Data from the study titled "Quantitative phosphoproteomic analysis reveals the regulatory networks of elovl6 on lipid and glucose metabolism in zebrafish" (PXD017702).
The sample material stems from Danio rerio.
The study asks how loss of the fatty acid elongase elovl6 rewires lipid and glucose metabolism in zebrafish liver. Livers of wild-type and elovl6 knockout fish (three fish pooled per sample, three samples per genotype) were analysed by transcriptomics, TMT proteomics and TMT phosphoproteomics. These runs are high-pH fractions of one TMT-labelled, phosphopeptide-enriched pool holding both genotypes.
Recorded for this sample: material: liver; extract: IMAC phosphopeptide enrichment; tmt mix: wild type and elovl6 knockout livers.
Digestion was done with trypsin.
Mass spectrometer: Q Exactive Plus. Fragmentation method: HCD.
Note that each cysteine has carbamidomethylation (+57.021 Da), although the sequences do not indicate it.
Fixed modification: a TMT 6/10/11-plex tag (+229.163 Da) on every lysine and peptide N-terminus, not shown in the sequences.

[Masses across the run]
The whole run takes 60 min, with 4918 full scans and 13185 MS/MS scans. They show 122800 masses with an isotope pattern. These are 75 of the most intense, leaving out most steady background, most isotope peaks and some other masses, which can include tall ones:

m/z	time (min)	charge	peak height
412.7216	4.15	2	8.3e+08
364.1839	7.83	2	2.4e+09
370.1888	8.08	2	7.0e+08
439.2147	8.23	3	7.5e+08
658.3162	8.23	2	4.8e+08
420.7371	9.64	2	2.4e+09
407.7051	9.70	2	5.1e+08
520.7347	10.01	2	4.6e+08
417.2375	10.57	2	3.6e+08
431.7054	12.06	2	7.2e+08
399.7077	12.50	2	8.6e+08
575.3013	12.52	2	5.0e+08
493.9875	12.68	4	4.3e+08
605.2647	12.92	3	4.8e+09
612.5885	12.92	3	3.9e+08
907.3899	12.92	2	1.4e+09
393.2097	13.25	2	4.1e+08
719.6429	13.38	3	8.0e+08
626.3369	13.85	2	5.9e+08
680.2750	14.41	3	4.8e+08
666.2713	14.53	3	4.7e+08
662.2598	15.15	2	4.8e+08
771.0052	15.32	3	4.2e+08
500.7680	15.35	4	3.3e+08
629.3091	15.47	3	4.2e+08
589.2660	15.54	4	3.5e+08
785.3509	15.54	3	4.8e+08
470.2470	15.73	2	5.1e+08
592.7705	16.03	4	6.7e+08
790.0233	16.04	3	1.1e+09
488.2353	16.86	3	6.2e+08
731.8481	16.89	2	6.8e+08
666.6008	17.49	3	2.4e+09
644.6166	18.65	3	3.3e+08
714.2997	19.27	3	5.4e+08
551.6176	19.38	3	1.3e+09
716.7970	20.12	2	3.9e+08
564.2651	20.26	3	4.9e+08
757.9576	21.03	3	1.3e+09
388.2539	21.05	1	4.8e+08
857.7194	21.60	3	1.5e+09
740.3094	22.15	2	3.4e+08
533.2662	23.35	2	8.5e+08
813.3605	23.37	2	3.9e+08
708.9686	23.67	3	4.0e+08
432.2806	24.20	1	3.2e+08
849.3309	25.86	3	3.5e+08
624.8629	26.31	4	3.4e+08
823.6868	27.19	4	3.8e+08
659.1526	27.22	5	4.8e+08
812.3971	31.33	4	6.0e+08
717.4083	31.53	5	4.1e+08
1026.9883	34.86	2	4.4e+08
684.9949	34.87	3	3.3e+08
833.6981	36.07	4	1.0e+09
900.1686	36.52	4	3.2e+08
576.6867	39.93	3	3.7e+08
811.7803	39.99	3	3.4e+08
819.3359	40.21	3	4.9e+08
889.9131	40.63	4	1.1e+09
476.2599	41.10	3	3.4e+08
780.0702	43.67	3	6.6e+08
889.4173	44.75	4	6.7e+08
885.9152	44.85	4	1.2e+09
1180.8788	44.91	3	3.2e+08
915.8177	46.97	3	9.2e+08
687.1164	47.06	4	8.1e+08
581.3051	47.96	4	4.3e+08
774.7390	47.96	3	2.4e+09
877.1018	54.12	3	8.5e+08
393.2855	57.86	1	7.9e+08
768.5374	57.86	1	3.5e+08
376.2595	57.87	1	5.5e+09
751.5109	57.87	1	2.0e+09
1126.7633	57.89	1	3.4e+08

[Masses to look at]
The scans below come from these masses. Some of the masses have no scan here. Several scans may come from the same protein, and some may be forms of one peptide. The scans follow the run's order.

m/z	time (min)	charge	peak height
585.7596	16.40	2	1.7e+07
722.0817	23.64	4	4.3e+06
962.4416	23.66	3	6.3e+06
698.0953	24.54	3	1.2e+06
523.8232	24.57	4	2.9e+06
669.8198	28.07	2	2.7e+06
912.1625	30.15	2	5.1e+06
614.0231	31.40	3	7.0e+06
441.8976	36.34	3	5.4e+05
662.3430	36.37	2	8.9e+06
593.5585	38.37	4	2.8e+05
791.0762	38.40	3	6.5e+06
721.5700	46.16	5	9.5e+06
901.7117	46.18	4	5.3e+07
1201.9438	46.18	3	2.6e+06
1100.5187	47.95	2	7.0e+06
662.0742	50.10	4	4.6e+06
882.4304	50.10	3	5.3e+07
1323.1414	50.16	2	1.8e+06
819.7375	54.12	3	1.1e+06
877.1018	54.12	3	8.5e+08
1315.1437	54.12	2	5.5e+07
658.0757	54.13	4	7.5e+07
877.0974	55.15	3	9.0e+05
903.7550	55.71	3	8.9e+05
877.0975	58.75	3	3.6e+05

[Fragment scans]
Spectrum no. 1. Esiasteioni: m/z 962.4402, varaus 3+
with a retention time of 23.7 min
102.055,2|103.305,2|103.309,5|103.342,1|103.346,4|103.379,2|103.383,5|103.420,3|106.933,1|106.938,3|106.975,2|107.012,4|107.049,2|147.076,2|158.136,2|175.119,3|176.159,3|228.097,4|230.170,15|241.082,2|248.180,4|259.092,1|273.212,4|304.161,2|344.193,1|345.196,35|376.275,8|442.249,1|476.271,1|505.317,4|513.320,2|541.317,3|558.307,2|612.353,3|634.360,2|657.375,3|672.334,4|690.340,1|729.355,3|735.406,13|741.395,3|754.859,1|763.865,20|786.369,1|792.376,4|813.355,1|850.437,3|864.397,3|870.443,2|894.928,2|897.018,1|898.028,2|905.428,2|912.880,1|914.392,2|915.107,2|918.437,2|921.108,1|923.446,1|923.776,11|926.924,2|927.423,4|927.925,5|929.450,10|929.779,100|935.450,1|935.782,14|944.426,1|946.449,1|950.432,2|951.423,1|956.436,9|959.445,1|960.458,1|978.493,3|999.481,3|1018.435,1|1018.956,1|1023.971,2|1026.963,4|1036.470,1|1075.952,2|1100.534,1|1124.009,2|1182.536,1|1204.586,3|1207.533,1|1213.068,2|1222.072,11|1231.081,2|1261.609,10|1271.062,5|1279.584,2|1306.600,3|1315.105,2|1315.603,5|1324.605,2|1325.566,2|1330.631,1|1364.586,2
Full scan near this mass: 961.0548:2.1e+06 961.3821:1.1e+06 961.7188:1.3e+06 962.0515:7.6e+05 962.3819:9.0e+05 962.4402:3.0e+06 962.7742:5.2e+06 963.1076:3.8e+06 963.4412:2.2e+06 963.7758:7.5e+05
Shortlist:
* DPVAEEETSRNS(+79.97)GPEQDTEEK - 0.98
Marked peaks: 102.06 = immonium E, 230.17 = whole tag, 241.08 = internal-EE-H2O, 259.09 = internal-EE, 345.20 = b1+, 376.28 = y1+, 442.25 = b2+, 505.32 = y2+, 513.32 = a3+, 541.32 = b3+, 612.35 = b4+, 634.36 = y3+, 672.33 = b10++, 729.36 = b11++, 735.41 = y4+, 741.40 = b5+, 763.87 = b12-H3PO4++, 792.38 = b13-H3PO4++, 850.44 = y5+, 870.44 = b6+, 894.93 = y14-H3PO4++, 905.43 = b15-H3PO4++, 929.78 = prec-H3PO4+++, 956.44 = prec-H2O+++, 959.45 = y15-H3PO4++, 978.49 = y6+, 999.48 = b7+, 1018.44 = b16++, 1023.97 = y16-H3PO4++, 1026.96 = b17-H3PO4++, 1075.95 = b17++, 1100.53 = b8+, 1124.01 = y18-H3PO4++, 1204.59 = y8+, 1222.07 = y20-H3PO4++, 1261.61 = y9+, 1271.06 = y20++, 1330.63 = y10-H3PO4+

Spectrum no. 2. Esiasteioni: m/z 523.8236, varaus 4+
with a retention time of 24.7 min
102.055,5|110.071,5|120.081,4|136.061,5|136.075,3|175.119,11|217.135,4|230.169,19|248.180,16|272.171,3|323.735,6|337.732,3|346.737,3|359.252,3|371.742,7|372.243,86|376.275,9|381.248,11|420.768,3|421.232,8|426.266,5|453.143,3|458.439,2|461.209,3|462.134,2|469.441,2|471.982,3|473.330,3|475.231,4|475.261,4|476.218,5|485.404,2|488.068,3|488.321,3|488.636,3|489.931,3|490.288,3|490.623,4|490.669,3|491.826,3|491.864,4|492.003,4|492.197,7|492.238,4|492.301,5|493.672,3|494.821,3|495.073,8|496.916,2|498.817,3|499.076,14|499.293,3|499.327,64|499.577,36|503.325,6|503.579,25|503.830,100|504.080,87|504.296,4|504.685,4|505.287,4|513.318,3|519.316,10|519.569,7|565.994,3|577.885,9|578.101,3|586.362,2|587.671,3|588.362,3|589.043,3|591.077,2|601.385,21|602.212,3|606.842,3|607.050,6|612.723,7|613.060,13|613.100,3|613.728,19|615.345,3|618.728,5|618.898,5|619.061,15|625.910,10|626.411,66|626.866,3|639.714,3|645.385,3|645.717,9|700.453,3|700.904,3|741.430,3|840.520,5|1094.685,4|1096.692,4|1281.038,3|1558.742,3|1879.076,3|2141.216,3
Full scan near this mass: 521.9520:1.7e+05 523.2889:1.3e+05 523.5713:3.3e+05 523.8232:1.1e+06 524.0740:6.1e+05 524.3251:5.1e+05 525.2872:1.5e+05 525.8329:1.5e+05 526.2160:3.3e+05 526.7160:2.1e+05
Shortlist:
* SKS(+79.97)PPKVPQK - 0.95
Marked peaks: 230.17 = whole tag, 337.73 = b2++, 359.25 = y1-NH3+, 372.24 = b3-H3PO4++, 376.28 = y1+, 420.77 = b4-H3PO4++, 421.23 = b3++, 499.33 = prec-H3PO4++++, 499.58 = prec-H3PO4++++ 13C, 519.32 = prec-H2O++++, 519.57 = prec-NH3++++, 577.89 = y6++, 601.39 = y3+, 626.41 = y7++, 700.45 = y4+, 700.90 = y8-H2O++

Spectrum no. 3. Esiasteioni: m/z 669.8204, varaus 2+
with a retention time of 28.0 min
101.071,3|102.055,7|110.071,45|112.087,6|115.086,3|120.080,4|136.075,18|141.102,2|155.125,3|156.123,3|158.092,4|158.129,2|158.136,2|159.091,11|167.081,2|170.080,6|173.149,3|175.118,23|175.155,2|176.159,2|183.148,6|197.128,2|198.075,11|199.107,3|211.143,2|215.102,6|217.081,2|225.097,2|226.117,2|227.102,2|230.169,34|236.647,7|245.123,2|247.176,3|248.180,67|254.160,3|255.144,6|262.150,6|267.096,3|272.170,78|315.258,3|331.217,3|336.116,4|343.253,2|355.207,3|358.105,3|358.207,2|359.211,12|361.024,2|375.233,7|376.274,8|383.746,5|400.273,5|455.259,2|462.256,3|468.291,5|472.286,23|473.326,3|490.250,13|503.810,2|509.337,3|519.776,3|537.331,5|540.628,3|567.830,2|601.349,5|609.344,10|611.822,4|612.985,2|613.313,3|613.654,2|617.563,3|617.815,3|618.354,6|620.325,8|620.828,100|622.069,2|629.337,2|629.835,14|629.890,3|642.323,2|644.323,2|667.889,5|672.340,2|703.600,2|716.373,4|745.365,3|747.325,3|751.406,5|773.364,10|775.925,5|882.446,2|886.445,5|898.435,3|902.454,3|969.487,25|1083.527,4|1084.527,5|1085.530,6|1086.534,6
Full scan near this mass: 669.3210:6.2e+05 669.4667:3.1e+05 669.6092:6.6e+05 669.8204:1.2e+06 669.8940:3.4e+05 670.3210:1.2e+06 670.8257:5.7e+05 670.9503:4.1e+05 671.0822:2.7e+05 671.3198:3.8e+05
Shortlist:
* EMPGELT(+79.97)PR - 0.99
Marked peaks: 102.06 = immonium E, 112.09 = immonium R-NH3, 158.09 = y1-NH3+, 175.12 = y1+, 230.17 = whole tag, 254.16 = y2-H2O+, 255.14 = y2-NH3+, 272.17 = y2+, 331.22 = a1+, 355.21 = y3-H3PO4+, 359.21 = b1+, 462.26 = a2+, 468.29 = y4-H3PO4+, 490.25 = b2+, 620.83 = prec-H3PO4++, 644.32 = b4+, 745.37 = a5+, 751.41 = y7-H3PO4+, 773.36 = b5+, 882.45 = y8-H3PO4+, 886.45 = b6+, 969.49 = b7-H3PO4+

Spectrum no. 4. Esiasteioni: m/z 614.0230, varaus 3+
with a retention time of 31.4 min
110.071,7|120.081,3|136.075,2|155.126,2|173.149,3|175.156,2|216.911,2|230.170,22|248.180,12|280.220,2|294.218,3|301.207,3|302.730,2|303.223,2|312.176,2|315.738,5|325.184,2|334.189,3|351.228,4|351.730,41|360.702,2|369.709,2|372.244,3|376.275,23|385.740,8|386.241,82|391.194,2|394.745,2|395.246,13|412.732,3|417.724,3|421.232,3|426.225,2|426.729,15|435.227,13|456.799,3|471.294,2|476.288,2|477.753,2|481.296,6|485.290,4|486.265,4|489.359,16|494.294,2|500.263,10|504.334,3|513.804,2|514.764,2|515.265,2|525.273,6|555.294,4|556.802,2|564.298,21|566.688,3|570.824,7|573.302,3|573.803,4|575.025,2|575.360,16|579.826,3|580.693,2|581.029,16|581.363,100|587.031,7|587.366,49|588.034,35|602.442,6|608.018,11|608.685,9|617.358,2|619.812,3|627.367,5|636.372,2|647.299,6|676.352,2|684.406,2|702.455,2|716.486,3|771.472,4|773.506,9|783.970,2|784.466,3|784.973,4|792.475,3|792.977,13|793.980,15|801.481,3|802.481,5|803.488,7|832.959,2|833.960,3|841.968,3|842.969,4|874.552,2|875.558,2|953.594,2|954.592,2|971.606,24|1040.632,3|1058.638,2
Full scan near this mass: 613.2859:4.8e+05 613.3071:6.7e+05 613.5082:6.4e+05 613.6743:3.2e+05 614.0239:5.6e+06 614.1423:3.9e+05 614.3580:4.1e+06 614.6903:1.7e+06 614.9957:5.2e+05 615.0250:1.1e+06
Shortlist:
* KDS(+79.97)PTGNLLK - 0.99
Marked peaks: 230.17 = whole tag, 294.22 = b1++, 351.73 = b2++, 376.28 = y1+, 386.24 = b3-H3PO4++, 426.23 = b3-H2O++, 435.23 = b3++, 485.29 = b5-H3PO4++, 489.36 = y2+, 513.80 = b6-H3PO4++, 525.27 = b5-H2O++, 570.82 = b7-H3PO4++, 581.36 = prec-H3PO4+++, 602.44 = y3+, 608.02 = prec-H2O+++, 619.81 = b7++, 627.37 = b8-H3PO4++, 676.35 = b8++, 702.46 = b2+, 716.49 = y4+, 771.47 = b3-H3PO4+, 773.51 = y5+, 874.55 = y6+, 875.56 = y6+ 13C, 953.59 = y7-H2O+, 954.59 = y7-H2O+ 13C, 971.61 = y7+, 1040.63 = y8-H3PO4+

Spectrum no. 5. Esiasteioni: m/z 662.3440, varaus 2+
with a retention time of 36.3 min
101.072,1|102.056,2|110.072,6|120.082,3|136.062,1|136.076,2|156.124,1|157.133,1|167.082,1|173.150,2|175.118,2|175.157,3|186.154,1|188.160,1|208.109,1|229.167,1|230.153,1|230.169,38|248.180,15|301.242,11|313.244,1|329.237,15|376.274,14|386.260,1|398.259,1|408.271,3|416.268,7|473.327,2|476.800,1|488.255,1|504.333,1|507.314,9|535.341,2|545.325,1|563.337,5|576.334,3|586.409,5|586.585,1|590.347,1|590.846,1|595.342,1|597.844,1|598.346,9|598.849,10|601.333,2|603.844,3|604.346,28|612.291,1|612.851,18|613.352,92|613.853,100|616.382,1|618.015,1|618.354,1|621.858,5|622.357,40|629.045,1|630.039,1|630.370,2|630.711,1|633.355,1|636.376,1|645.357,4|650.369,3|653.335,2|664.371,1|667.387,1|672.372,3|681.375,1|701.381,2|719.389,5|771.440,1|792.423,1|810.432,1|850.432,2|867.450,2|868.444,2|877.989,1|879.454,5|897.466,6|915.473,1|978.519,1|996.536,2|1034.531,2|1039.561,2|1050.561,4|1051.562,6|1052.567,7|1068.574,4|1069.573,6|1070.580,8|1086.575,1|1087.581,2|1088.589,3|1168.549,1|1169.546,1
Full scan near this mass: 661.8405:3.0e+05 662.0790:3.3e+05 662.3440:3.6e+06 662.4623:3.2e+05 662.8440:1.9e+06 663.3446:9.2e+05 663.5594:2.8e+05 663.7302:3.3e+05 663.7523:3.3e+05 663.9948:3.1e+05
Shortlist:
* VSFSS(+79.97)MK - 0.95
Marked peaks: 120.08 = immonium F, 230.17 = whole tag, 301.24 = a1+, 329.24 = b1+, 376.27 = y1+, 398.26 = b2-H2O+, 416.27 = b2+, 507.31 = y2+, 535.34 = a3+, 545.33 = b3-H2O+, 563.34 = b3+, 576.33 = y3-H3PO4+, 613.35 = prec-H3PO4++, 613.85 = prec-H3PO4++ 13C, 650.37 = b4+, 653.34 = prec-H2O++, 719.39 = b5-H3PO4+, 810.43 = y5-H3PO4+, 850.43 = b6-H3PO4+, 897.47 = y6-H3PO4+

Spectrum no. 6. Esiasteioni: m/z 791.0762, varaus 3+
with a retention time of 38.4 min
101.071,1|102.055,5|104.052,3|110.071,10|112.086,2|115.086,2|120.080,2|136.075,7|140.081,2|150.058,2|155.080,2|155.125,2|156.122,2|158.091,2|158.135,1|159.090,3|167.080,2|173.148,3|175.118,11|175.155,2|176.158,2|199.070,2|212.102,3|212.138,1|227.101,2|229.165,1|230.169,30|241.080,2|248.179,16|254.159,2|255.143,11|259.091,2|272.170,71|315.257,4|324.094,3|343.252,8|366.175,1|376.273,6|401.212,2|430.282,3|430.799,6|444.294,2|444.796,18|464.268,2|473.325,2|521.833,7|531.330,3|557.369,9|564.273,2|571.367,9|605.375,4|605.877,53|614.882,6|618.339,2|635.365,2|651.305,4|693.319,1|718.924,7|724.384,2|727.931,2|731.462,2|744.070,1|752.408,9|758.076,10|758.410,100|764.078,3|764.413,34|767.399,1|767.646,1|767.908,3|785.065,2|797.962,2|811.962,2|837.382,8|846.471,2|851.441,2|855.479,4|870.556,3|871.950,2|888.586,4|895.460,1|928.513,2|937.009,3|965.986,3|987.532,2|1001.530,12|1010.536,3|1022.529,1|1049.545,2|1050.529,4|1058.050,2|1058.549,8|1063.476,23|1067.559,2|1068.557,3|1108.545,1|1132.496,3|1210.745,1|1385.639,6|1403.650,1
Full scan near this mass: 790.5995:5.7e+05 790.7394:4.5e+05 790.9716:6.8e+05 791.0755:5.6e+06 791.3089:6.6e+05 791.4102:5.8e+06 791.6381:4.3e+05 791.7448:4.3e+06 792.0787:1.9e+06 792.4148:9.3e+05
Shortlist:
* LSTKPGVS(+79.97)PEWSYEPR - 0.99
Marked peaks: 102.06 = immonium E, 112.09 = immonium R-NH3, 136.08 = immonium Y, 155.08 = internal-PG, 158.09 = y1-NH3+, 159.09 = immonium W, 175.12 = y1+, 227.10 = internal-PE, 230.17 = whole tag, 254.16 = y2-H2O+, 255.14 = y2-NH3+, 272.17 = y2+, 315.26 = a1+, 324.09 = internal-GVS(+79.97), 343.25 = b1+, 401.21 = y3+, 430.28 = b2+, 444.80 = b4++, 521.83 = b6++, 531.33 = b3+, 564.27 = y4+, 571.37 = b7++, 605.88 = b8-H3PO4++, 651.31 = y5+, 693.32 = y12-H3PO4++, 718.92 = b10-H3PO4++, 758.41 = prec-H3PO4+++, 767.91 = b10++, 785.07 = prec-H2O+++, 811.96 = b11-H3PO4++, 837.38 = y6+, 855.48 = b12-H3PO4++, 871.95 = y13-H3PO4++, 888.59 = b4+, 895.46 = b12-H2O++, 937.01 = b13-H3PO4++, 965.99 = y15-H3PO4++, 1001.53 = b14-H3PO4++, 1063.48 = y8+, 1132.50 = y9-H3PO4+, 1210.75 = b8-H3PO4+, 1385.64 = y12-H3PO4+

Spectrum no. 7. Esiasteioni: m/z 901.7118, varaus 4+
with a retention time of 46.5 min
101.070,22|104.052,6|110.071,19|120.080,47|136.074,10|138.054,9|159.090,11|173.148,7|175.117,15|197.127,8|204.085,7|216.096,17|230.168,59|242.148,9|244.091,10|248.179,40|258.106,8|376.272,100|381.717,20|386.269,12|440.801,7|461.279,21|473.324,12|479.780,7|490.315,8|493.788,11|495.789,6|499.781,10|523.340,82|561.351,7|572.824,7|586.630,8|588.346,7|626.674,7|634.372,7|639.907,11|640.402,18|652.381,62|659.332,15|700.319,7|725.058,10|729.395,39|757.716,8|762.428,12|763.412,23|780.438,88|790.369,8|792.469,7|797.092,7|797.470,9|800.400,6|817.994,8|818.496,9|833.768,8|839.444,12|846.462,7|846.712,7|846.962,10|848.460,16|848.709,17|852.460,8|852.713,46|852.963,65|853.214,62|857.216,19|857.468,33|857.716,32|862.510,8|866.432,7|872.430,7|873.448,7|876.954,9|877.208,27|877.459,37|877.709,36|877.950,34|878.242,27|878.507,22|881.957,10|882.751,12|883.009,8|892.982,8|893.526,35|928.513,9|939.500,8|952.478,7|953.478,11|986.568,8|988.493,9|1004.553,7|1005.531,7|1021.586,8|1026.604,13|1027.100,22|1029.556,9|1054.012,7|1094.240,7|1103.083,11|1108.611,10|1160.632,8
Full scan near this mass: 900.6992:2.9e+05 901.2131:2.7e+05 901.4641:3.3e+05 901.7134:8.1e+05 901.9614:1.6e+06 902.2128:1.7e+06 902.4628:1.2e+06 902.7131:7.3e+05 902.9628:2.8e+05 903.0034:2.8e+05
Shortlist:
* KRPQRAT(+79.97)S(+79.97)NVFAMFDQSQIQEFK - 0.90
Marked peaks: 101.07 = immonium Q, 104.05 = immonium M, 120.08 = immonium F, 230.17 = whole tag, 376.27 = y1+, 381.72 = y4-H2O++, 523.34 = y2+, 634.37 = y3-H2O+, 639.91 = b7-H3PO4++, 652.38 = y3+, 762.43 = y4-H2O+, 763.41 = y4-NH3+, 780.44 = y4+, 877.21 = prec-H3PO4++++, 877.46 = prec-H3PO4++++ 13C, 877.71 = prec-H3PO4++++ 13C2, 893.53 = y5+, 952.48 = b11++, 1004.55 = y6-NH3+, 1021.59 = y6+, 1108.61 = y7+

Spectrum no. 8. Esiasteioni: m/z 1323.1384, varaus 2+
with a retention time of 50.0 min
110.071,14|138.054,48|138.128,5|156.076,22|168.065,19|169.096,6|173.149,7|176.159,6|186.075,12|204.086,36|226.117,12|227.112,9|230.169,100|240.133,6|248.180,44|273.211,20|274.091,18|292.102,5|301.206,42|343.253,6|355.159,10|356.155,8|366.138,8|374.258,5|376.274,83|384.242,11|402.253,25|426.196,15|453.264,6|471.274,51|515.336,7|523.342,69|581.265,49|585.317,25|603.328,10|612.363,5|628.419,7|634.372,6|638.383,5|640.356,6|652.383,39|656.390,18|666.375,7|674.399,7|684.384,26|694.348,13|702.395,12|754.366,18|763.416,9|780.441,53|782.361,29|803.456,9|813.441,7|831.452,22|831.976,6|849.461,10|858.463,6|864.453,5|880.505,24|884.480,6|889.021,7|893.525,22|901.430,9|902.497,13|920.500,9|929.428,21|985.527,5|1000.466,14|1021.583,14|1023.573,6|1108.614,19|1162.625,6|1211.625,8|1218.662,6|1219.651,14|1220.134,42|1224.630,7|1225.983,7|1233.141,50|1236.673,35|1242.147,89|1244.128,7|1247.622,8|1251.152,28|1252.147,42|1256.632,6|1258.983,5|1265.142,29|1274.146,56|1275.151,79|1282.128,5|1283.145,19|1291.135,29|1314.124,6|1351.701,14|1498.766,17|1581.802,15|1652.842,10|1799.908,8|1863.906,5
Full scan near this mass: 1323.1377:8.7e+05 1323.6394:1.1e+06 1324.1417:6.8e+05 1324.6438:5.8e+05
Compared with scan 7, this peptide measures about 958.56 Da lighter. The peaks in common include scan 7's y1+, y2+, y3+, y4+, y5+, y6+ and y7+.
Shortlist:
* ATS(+79.97)NVFAM(+15.99)FDQSQIQEFK - 0.98
Marked peaks: 230.17 = whole tag, 273.21 = a1+, 301.21 = b1+, 374.26 = a2+, 376.27 = y1+, 384.24 = b2-H2O+, 402.25 = b2+, 471.27 = b3-H3PO4+, 523.34 = y2+, 585.32 = b4-H3PO4+, 634.37 = y3-H2O+, 652.38 = y3+, 684.38 = b5-H3PO4+, 754.37 = a5+, 763.42 = y4-NH3+, 780.44 = y4+, 782.36 = b5+, 831.45 = b6-H3PO4+, 893.53 = y5+, 901.43 = a6+, 902.50 = b7-H3PO4+, 929.43 = b6+, 1000.47 = b7+, 1021.58 = y6+, 1108.61 = y7+, 1218.66 = y8-H2O+, 1219.65 = y8-NH3+, 1236.67 = y8+, 1274.15 = prec-H3PO4++, 1291.14 = prec-CH4SO++, 1314.12 = prec-H2O++, 1351.70 = y9+, 1498.77 = y10+, 1581.80 = y11-CH4SO+, 1652.84 = y12-CH4SO+, 1799.91 = y13-CH4SO+, 1863.91 = y13+

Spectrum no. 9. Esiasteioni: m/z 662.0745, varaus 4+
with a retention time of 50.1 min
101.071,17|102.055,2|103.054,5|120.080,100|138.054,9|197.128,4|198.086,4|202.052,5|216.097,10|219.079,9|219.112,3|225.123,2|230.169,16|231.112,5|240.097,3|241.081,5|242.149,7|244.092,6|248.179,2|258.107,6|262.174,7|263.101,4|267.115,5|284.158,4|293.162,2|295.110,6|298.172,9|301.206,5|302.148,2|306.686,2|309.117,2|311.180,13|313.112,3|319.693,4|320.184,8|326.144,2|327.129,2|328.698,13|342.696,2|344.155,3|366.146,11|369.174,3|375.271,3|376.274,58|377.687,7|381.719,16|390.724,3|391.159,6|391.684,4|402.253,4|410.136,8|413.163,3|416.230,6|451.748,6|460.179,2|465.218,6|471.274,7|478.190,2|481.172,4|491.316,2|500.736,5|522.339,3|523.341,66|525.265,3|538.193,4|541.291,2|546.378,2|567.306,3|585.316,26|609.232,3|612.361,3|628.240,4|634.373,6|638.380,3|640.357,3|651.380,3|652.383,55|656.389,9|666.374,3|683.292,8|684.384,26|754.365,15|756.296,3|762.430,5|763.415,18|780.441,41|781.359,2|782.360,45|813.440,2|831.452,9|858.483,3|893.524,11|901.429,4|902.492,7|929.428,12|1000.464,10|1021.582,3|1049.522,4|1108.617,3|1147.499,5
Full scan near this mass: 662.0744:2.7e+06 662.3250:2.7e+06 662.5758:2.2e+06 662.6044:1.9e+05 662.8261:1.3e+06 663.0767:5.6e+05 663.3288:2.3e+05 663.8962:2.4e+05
The same neutral mass as scan 8, at another charge and at about the same time. Shared peaks include scan 8's b7+, y1+, y2+, y3+, y4+, y5+, y6+ and y7+.
Shortlist:
* ATS(+79.97)NVFAM(+15.99)FDQSQIQEFK - 0.95
Marked peaks: 101.07 = immonium Q, 102.06 = immonium E, 120.08 = immonium F, 198.09 = internal-QS-H2O, 216.10 = internal-QS, 219.08 = internal-AM(+15.99), 219.11 = internal-FA, 230.17 = whole tag, 240.10 = internal-QE-H2O, 242.15 = internal-QI, 244.09 = internal-DQ, 258.11 = internal-QE, 262.17 = y2++, 263.10 = internal-FD, 267.12 = internal-M(+15.99)F-CO, 295.11 = internal-M(+15.99)F, 301.21 = b1+, 326.14 = internal-QSQ-H2O, 344.16 = internal-QSQ, 366.15 = internal-FAM(+15.99), 376.27 = y1+, 381.72 = y4-H2O++, 390.72 = y4++, 391.16 = internal-FDQ, 402.25 = b2+, 410.14 = internal-M(+15.99)FD, 465.22 = internal-VFAM(+15.99), 471.27 = b3-H3PO4+, 478.19 = internal-FDQS, 481.17 = internal-AM(+15.99)FD, 523.34 = y2+, 538.19 = internal-M(+15.99)FDQ, 585.32 = b4-H3PO4+, 634.37 = y3-H2O+, 652.38 = y3+, 683.29 = b4+, 684.38 = b5-H3PO4+, 754.37 = a5+, 762.43 = y4-H2O+, 763.42 = y4-NH3+, 780.44 = y4+, 782.36 = b5+, 831.45 = b6-H3PO4+, 893.52 = y5+, 901.43 = a6+, 902.49 = b7-H3PO4+, 929.43 = b6+, 1000.46 = b7+, 1021.58 = y6+, 1049.52 = b8-H3PO4+, 1108.62 = y7+, 1147.50 = b8+

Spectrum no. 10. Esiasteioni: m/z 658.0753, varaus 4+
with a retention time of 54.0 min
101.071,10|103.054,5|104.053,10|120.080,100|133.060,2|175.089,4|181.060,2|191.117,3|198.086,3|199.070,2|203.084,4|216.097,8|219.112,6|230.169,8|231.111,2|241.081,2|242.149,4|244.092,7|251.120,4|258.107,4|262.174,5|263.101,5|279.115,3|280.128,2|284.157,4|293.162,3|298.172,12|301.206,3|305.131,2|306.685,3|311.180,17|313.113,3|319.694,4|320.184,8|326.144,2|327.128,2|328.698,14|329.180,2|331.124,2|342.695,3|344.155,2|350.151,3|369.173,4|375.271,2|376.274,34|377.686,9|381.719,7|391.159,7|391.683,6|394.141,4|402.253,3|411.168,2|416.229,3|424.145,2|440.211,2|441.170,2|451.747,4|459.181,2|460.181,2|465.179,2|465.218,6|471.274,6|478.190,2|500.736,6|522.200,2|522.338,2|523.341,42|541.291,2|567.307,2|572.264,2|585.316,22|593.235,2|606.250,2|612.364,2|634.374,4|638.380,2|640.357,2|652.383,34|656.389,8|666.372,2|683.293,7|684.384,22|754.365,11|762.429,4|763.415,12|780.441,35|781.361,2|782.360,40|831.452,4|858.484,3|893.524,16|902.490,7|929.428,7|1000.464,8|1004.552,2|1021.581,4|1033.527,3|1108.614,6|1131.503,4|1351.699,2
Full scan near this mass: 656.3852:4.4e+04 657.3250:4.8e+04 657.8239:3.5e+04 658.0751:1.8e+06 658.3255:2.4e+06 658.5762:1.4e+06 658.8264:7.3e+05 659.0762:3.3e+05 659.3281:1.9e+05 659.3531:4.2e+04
Compared with scan 8, the neutral mass is about 15.99 Da lighter. Shared peaks include that scan's y1+, y2+, y3+, y4+, y5+, y6+, y7+ and y9+.
Shortlist:
* ATS(+79.97)NVFAMFDQSQIQEFK - 0.95
Marked peaks: 101.07 = immonium Q, 104.05 = immonium M, 120.08 = immonium F, 175.09 = internal-AM-CO, 191.12 = internal-FA-CO, 198.09 = internal-QS-H2O, 203.08 = internal-AM, 216.10 = internal-QS, 219.11 = internal-FA, 230.17 = whole tag, 242.15 = internal-QI, 244.09 = internal-DQ, 251.12 = internal-MF-CO, 258.11 = internal-QE, 262.17 = y2++, 263.10 = internal-FD, 279.12 = internal-MF, 301.21 = b1+, 313.11 = internal-DQS-H2O, 326.14 = internal-QSQ-H2O, 329.18 = internal-SQI, 331.12 = internal-DQS, 344.16 = internal-QSQ, 350.15 = internal-FAM, 376.27 = y1+, 381.72 = y4-H2O++, 391.16 = internal-FDQ, 394.14 = internal-MFD, 402.25 = b2+, 459.18 = internal-DQSQ, 465.18 = internal-AMFD, 471.27 = b3-H3PO4+, 478.19 = internal-FDQS, 522.20 = internal-MFDQ, 523.34 = y2+, 585.32 = b4-H3PO4+, 634.37 = y3-H2O+, 652.38 = y3+, 683.29 = b4+, 684.38 = b5-H3PO4+, 754.37 = a5+, 762.43 = y4-H2O+, 763.42 = y4-NH3+, 780.44 = y4+, 782.36 = b5+, 831.45 = b6-H3PO4+, 893.52 = y5+, 902.49 = b7-H3PO4+, 929.43 = b6+, 1000.46 = b7+, 1004.55 = y6-NH3+, 1021.58 = y6+, 1033.53 = b8-H3PO4+, 1108.61 = y7+, 1131.50 = b8+, 1351.70 = y9+

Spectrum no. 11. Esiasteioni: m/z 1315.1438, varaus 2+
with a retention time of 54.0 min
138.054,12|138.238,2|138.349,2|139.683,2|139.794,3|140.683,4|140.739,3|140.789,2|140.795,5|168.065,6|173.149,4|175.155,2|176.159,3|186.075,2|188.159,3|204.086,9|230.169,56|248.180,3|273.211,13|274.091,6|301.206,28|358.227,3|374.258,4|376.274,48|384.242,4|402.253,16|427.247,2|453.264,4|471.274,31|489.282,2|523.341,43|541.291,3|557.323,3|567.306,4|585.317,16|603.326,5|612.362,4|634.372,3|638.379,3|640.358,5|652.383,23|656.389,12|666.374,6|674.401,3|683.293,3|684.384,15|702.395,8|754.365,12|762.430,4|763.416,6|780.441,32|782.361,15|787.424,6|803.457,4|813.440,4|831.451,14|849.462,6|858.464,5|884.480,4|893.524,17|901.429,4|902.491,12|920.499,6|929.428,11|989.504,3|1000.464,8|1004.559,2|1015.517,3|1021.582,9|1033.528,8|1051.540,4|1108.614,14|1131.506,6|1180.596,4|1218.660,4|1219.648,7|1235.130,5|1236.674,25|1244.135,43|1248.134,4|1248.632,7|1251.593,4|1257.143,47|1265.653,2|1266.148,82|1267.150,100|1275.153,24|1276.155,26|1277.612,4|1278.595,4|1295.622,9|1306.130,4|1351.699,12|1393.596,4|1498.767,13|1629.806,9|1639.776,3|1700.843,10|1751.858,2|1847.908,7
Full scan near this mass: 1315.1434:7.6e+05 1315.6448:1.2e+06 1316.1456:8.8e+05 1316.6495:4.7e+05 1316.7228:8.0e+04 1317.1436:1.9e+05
Same neutral mass as scan 10, at another charge and at about the same time. Shared peaks include scan 10's y1+, y2+, y3+, y4+, y5+, y6+, y7+ and y9+.
Shortlist:
* ATS(+79.97)NVFAMFDQSQIQEFK - 0.98
Marked peaks: 230.17 = whole tag, 273.21 = a1+, 301.21 = b1+, 374.26 = a2+, 376.27 = y1+, 384.24 = b2-H2O+, 402.25 = b2+, 471.27 = b3-H3PO4+, 523.34 = y2+, 585.32 = b4-H3PO4+, 634.37 = y3-H2O+, 652.38 = y3+, 683.29 = b4+, 684.38 = b5-H3PO4+, 754.37 = a5+, 762.43 = y4-H2O+, 763.42 = y4-NH3+, 780.44 = y4+, 782.36 = b5+, 831.45 = b6-H3PO4+, 893.52 = y5+, 901.43 = a6+, 902.49 = b7-H3PO4+, 929.43 = b6+, 1000.46 = b7+, 1004.56 = y6-NH3+, 1021.58 = y6+, 1033.53 = b8-H3PO4+, 1108.61 = y7+, 1131.51 = b8+, 1180.60 = b9-H3PO4+, 1218.66 = y8-H2O+, 1219.65 = y8-NH3+, 1236.67 = y8+, 1266.15 = prec-H3PO4++, 1295.62 = b10-H3PO4+, 1306.13 = prec-H2O++, 1351.70 = y9+, 1393.60 = b10+, 1498.77 = y10+, 1629.81 = y11+, 1700.84 = y12+, 1751.86 = b14-H3PO4+, 1847.91 = y13+

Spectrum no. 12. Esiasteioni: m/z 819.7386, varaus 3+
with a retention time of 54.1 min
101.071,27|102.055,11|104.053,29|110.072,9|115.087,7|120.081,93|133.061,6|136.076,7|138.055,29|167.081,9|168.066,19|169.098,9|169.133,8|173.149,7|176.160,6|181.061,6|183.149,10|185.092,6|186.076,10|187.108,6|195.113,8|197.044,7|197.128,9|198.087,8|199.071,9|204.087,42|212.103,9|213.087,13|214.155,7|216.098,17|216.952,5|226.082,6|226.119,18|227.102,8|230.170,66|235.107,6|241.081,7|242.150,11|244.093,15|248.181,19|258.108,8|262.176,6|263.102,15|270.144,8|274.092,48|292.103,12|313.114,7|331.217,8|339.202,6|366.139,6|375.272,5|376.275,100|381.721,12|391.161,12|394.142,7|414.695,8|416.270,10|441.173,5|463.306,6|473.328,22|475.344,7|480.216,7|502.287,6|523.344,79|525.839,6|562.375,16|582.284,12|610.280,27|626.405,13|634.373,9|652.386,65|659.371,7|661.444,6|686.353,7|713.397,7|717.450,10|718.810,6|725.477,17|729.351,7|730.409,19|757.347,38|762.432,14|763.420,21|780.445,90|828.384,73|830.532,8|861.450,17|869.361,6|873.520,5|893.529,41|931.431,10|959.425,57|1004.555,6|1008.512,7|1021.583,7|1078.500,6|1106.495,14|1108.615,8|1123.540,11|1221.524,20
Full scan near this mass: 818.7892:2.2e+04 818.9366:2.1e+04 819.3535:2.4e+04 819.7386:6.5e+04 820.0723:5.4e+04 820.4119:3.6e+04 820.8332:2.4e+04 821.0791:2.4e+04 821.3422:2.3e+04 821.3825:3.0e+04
Compared with scan 10, the neutral mass is about 172.08 Da lighter. The two peak together, so the shorter may have broken off the longer in the ion source. Recurring here: that scan's y1+, y2+, y2++, y3+, y4+, y5+, y6+ and y7+. Shifted by that mass: that scan's b5+ to 610.28 (b3+ here), b6+ to 757.35 (b4+ here), b7+ to 828.38 (b5+ here), b8+ to 959.43 (b6+ here).
Shortlist:
* S(+79.97)NVFAMFDQSQIQEFK - 0.99
Marked peaks: 101.07 = immonium Q, 102.06 = immonium E, 104.05 = immonium M, 120.08 = immonium F, 198.09 = internal-QS-H2O, 214.16 = internal-QI-CO, 216.10 = internal-QS, 230.17 = whole tag, 235.11 = internal-FD-CO, 242.15 = internal-QI, 244.09 = internal-DQ, 258.11 = internal-QE, 262.18 = y2++, 263.10 = internal-FD, 376.28 = y1+, 381.72 = y4-H2O++, 391.16 = internal-FDQ, 394.14 = internal-MFD, 502.29 = y6-H2O++, 523.34 = y2+, 582.28 = a3+, 610.28 = b3+, 634.37 = y3-H2O+, 652.39 = y3+, 659.37 = b4-H3PO4+, 729.35 = a4+, 730.41 = b5-H3PO4+, 757.35 = b4+, 762.43 = y4-H2O+, 763.42 = y4-NH3+, 780.45 = y4+, 828.38 = b5+, 861.45 = b6-H3PO4+, 893.53 = y5+, 931.43 = a6+, 959.43 = b6+, 1004.56 = y6-NH3+, 1008.51 = b7-H3PO4+, 1021.58 = y6+, 1078.50 = a7+, 1106.50 = b7+, 1108.62 = y7+, 1123.54 = b8-H3PO4+, 1221.52 = b8+

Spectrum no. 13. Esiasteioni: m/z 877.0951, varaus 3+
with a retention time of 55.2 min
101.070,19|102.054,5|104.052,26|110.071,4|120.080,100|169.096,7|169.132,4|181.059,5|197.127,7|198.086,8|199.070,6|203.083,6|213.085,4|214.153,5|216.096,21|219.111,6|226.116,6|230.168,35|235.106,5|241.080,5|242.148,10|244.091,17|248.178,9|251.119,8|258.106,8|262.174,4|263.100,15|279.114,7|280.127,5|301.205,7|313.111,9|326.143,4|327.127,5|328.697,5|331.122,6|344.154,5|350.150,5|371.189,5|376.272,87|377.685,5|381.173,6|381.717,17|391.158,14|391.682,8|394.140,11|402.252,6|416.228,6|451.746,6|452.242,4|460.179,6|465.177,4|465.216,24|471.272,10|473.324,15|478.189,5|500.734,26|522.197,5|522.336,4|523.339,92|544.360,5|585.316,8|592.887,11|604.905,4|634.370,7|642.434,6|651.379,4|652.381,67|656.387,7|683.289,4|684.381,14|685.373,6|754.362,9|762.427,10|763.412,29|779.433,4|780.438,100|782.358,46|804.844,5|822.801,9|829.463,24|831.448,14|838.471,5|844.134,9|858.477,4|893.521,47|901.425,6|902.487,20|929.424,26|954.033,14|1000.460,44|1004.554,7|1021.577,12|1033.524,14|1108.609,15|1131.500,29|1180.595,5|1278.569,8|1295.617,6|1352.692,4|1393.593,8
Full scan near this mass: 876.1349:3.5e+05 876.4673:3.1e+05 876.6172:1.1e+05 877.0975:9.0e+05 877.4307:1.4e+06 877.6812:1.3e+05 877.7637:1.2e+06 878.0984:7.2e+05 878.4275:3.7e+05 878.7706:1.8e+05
Same neutral mass as scan 10, in a different charge state. Recurring here: that scan's y1+, y2+, y2++, y3+, y4+, y5+, y6+ and y7+.
Shortlist:
* ATS(+79.97)NVFAMFDQSQIQEFK - 0.98
Marked peaks: 101.07 = immonium Q, 102.05 = immonium E, 104.05 = immonium M, 120.08 = immonium F, 198.09 = internal-QS-H2O, 203.08 = internal-AM, 214.15 = internal-QI-CO, 216.10 = internal-QS, 219.11 = internal-FA, 230.17 = whole tag, 235.11 = internal-FD-CO, 242.15 = internal-QI, 244.09 = internal-DQ, 251.12 = internal-MF-CO, 258.11 = internal-QE, 262.17 = y2++, 263.10 = internal-FD, 279.11 = internal-MF, 301.21 = b1+, 313.11 = internal-DQS-H2O, 326.14 = internal-QSQ-H2O, 331.12 = internal-DQS, 344.15 = internal-QSQ, 350.15 = internal-FAM, 371.19 = internal-IQE, 376.27 = y1+, 381.72 = y4-H2O++, 391.16 = internal-FDQ, 394.14 = internal-MFD, 402.25 = b2+, 465.18 = internal-AMFD, 471.27 = b3-H3PO4+, 478.19 = internal-FDQS, 522.20 = internal-MFDQ, 523.34 = y2+, 585.32 = b4-H3PO4+, 634.37 = y3-H2O+, 652.38 = y3+, 683.29 = b4+, 684.38 = b5-H3PO4+, 754.36 = a5+, 762.43 = y4-H2O+, 763.41 = y4-NH3+, 780.44 = y4+, 782.36 = b5+, 831.45 = b6-H3PO4+, 893.52 = y5+, 901.43 = a6+, 902.49 = b7-H3PO4+, 929.42 = b6+, 1000.46 = b7+, 1004.55 = y6-NH3+, 1021.58 = y6+, 1033.52 = b8-H3PO4+, 1108.61 = y7+, 1131.50 = b8+, 1180.60 = b9-H3PO4+, 1278.57 = b9+, 1295.62 = b10-H3PO4+, 1393.59 = b10+

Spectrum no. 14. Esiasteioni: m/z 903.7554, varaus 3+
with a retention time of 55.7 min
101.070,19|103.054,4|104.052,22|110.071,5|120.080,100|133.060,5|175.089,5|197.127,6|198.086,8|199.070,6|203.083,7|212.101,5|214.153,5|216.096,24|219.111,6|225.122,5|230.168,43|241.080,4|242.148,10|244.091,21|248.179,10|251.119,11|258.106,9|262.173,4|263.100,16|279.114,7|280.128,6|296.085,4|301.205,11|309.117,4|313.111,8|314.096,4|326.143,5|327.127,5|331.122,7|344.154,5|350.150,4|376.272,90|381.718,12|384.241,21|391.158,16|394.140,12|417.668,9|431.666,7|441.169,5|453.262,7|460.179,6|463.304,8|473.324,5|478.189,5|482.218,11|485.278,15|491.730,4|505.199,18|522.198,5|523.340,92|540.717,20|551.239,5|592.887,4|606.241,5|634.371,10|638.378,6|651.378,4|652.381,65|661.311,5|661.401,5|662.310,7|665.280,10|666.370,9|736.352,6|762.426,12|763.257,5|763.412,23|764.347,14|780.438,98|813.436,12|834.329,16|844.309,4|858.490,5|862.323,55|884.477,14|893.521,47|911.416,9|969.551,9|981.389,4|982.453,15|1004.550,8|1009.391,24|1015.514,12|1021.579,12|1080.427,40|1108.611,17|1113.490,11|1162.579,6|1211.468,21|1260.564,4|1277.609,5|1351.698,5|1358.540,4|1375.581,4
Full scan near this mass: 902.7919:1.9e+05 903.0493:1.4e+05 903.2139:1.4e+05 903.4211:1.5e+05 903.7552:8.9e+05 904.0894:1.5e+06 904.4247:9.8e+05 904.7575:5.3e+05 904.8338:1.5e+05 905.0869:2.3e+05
Relative to scan 11, this peptide measures about 79.97 Da heavier. The peaks in common include scan 11's y1+, y2+, y3+, y4+, y5+, y6+, y7+ and y9+. Shifted by that mass: scan 11's b2+ to 482.22, b4+ to 763.26, b5+ to 862.32, b6+ to 1009.39, b7+ to 1080.43.
Shortlist:
* AT(+79.97)S(+79.97)NVFAMFDQSQIQEFK - 0.99
Marked peaks: 101.07 = immonium Q, 104.05 = immonium M, 120.08 = immonium F, 175.09 = internal-AM-CO, 198.09 = internal-QS-H2O, 203.08 = internal-AM, 214.15 = internal-QI-CO, 216.10 = internal-QS, 219.11 = internal-FA, 230.17 = whole tag, 242.15 = internal-QI, 244.09 = internal-DQ, 251.12 = internal-MF-CO, 258.11 = internal-QE, 262.17 = y2++, 263.10 = internal-FD, 279.11 = internal-MF, 301.21 = b1+, 313.11 = internal-DQS-H2O, 326.14 = internal-QSQ-H2O, 331.12 = internal-DQS, 344.15 = internal-QSQ, 350.15 = internal-FAM, 376.27 = y1+, 381.72 = y4-H2O++, 384.24 = b2-H3PO4+, 391.16 = internal-FDQ, 394.14 = internal-MFD, 478.19 = internal-FDQS, 482.22 = b2+, 522.20 = internal-MFDQ, 523.34 = y2+, 551.24 = b3-H3PO4+, 634.37 = y3-H2O+, 652.38 = y3+, 665.28 = b4-H3PO4+, 762.43 = y4-H2O+, 763.26 = b4+, 763.41 = y4-NH3+, 764.35 = b5-H3PO4+, 780.44 = y4+, 834.33 = a5+, 844.31 = b5-H2O+, 862.32 = b5+, 893.52 = y5+, 911.42 = b6-H3PO4+, 982.45 = b7-H3PO4+, 1004.55 = y6-NH3+, 1009.39 = b6+, 1021.58 = y6+, 1080.43 = b7+, 1108.61 = y7+, 1113.49 = b8-H3PO4+, 1211.47 = b8+, 1260.56 = b9-H3PO4+, 1351.70 = y9+, 1358.54 = b9+, 1375.58 = b10-H3PO4+

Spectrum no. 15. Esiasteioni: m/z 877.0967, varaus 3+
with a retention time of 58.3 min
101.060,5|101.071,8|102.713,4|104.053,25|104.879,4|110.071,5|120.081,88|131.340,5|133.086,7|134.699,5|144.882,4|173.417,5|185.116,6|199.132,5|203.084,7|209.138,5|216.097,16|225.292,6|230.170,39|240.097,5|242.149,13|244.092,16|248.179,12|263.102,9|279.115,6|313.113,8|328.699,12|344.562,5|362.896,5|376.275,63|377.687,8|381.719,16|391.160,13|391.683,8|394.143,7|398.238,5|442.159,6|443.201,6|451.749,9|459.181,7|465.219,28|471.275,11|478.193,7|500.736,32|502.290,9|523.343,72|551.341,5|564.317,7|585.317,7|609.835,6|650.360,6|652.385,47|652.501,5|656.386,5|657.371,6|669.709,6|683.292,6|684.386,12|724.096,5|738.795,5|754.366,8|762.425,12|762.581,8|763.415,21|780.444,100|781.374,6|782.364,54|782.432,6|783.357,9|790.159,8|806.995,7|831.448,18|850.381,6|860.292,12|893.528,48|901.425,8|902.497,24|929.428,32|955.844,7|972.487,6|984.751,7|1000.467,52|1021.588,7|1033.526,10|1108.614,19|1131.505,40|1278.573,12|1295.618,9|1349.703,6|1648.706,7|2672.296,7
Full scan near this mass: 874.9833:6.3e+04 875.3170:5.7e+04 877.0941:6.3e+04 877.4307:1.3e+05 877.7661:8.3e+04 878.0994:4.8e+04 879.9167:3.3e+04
Same neutral mass as scan 10, at another charge, but 4 min later. Recurring here: that scan's b8+, y1+, y2+, y3+, y4+, y5+, y6+ and y7+.
Shortlist:
* ATS(+79.97)NVFAMFDQSQIQEFK - 0.70
* AT(+79.97)SNVFAMFDQSQIQEFK - 0.30
Marked peaks for the first candidate: 101.07 = immonium Q, 104.05 = immonium M, 120.08 = immonium F, 203.08 = internal-AM, 216.10 = internal-QS, 230.17 = whole tag, 242.15 = internal-QI, 244.09 = internal-DQ, 263.10 = internal-FD, 279.12 = internal-MF, 376.28 = y1+, 381.72 = y4-H2O++, 391.16 = internal-FDQ, 394.14 = internal-MFD, 459.18 = internal-DQSQ, 471.28 = b3-H3PO4+, 478.19 = internal-FDQS, 502.29 = y6-H2O++, 523.34 = y2+, 585.32 = b4-H3PO4+, 609.84 = y8-H2O++, 652.39 = y3+, 683.29 = b4+, 684.39 = b5-H3PO4+, 754.37 = a5+, 762.43 = y4-H2O+, 763.42 = y4-NH3+, 780.44 = y4+, 782.36 = b5+, 831.45 = b6-H3PO4+, 893.53 = y5+, 902.50 = b7-H3PO4+, 929.43 = b6+, 1000.47 = b7+, 1021.59 = y6+, 1033.53 = b8-H3PO4+, 1108.61 = y7+, 1131.51 = b8+, 1278.57 = b9+, 1295.62 = b10-H3PO4+

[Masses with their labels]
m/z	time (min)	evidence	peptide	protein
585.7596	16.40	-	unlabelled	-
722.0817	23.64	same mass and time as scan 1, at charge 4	DPVAEEETSRNS(+79.97)GPEQDTEEK	si:ch211-271b14.1
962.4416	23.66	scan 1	DPVAEEETSRNS(+79.97)GPEQDTEEK	si:ch211-271b14.1
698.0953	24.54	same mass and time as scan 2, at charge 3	SKS(+79.97)PPKVPQK	si:ch211-271b14.1
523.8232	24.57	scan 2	SKS(+79.97)PPKVPQK	si:ch211-271b14.1
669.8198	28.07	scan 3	EMPGELT(+79.97)PR	si:ch211-271b14.1
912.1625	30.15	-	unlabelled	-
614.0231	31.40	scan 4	KDS(+79.97)PTGNLLK	taf3
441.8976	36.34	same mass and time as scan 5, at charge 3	VSFSS(+79.97)MK	f2rl1.2
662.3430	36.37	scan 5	VSFSS(+79.97)MK	f2rl1.2
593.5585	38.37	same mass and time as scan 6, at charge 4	LSTKPGVS(+79.97)PEWSYEPR	taf3
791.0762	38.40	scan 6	LSTKPGVS(+79.97)PEWSYEPR	taf3
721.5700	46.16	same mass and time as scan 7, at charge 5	KRPQRAT(+79.97)S(+79.97)NVFAMFDQSQIQEFK	myl9a
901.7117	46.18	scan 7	KRPQRAT(+79.97)S(+79.97)NVFAMFDQSQIQEFK	myl9a
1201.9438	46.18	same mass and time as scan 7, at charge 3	KRPQRAT(+79.97)S(+79.97)NVFAMFDQSQIQEFK	myl9a
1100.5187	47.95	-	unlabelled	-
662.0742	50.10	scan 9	ATS(+79.97)NVFAM(+15.99)FDQSQIQEFK	myl9a
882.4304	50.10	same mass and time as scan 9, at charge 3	ATS(+79.97)NVFAM(+15.99)FDQSQIQEFK	myl9a
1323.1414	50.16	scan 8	ATS(+79.97)NVFAM(+15.99)FDQSQIQEFK	myl9a
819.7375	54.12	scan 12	S(+79.97)NVFAMFDQSQIQEFK	myl9a
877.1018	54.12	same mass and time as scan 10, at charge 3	ATS(+79.97)NVFAMFDQSQIQEFK	myl9a
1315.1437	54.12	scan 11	ATS(+79.97)NVFAMFDQSQIQEFK	myl9a
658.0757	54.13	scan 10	ATS(+79.97)NVFAMFDQSQIQEFK	myl9a
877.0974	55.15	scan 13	ATS(+79.97)NVFAMFDQSQIQEFK	myl9a
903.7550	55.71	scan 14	AT(+79.97)S(+79.97)NVFAMFDQSQIQEFK	myl9a
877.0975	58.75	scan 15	ATS(+79.97)NVFAMFDQSQIQEFK (site uncertain)	myl9a

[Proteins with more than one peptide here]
- Scans 1, 2 and 3: 3 peptides of Uncharacterized protein LOC777712 (si:ch211-271b14.1, A0A8M1NAN1). These scans cover residues 98-107, 410-418 and 769-789 of its 914 residues.
- Scans 4 and 6: 2 peptides of Transcription initiation factor TFIID subunit 3 (taf3, Q5RH27). These scans cover residues 203-218 and 474-483 of its 898 residues.
- Scans 7, 8, 9, 10, 11, 12, 13, 14 and 15: 3 peptides of Uncharacterized protein isoform X1 (myl9a, A0AC58IJP4). These scans cover residues 14-36 of its 174 residues.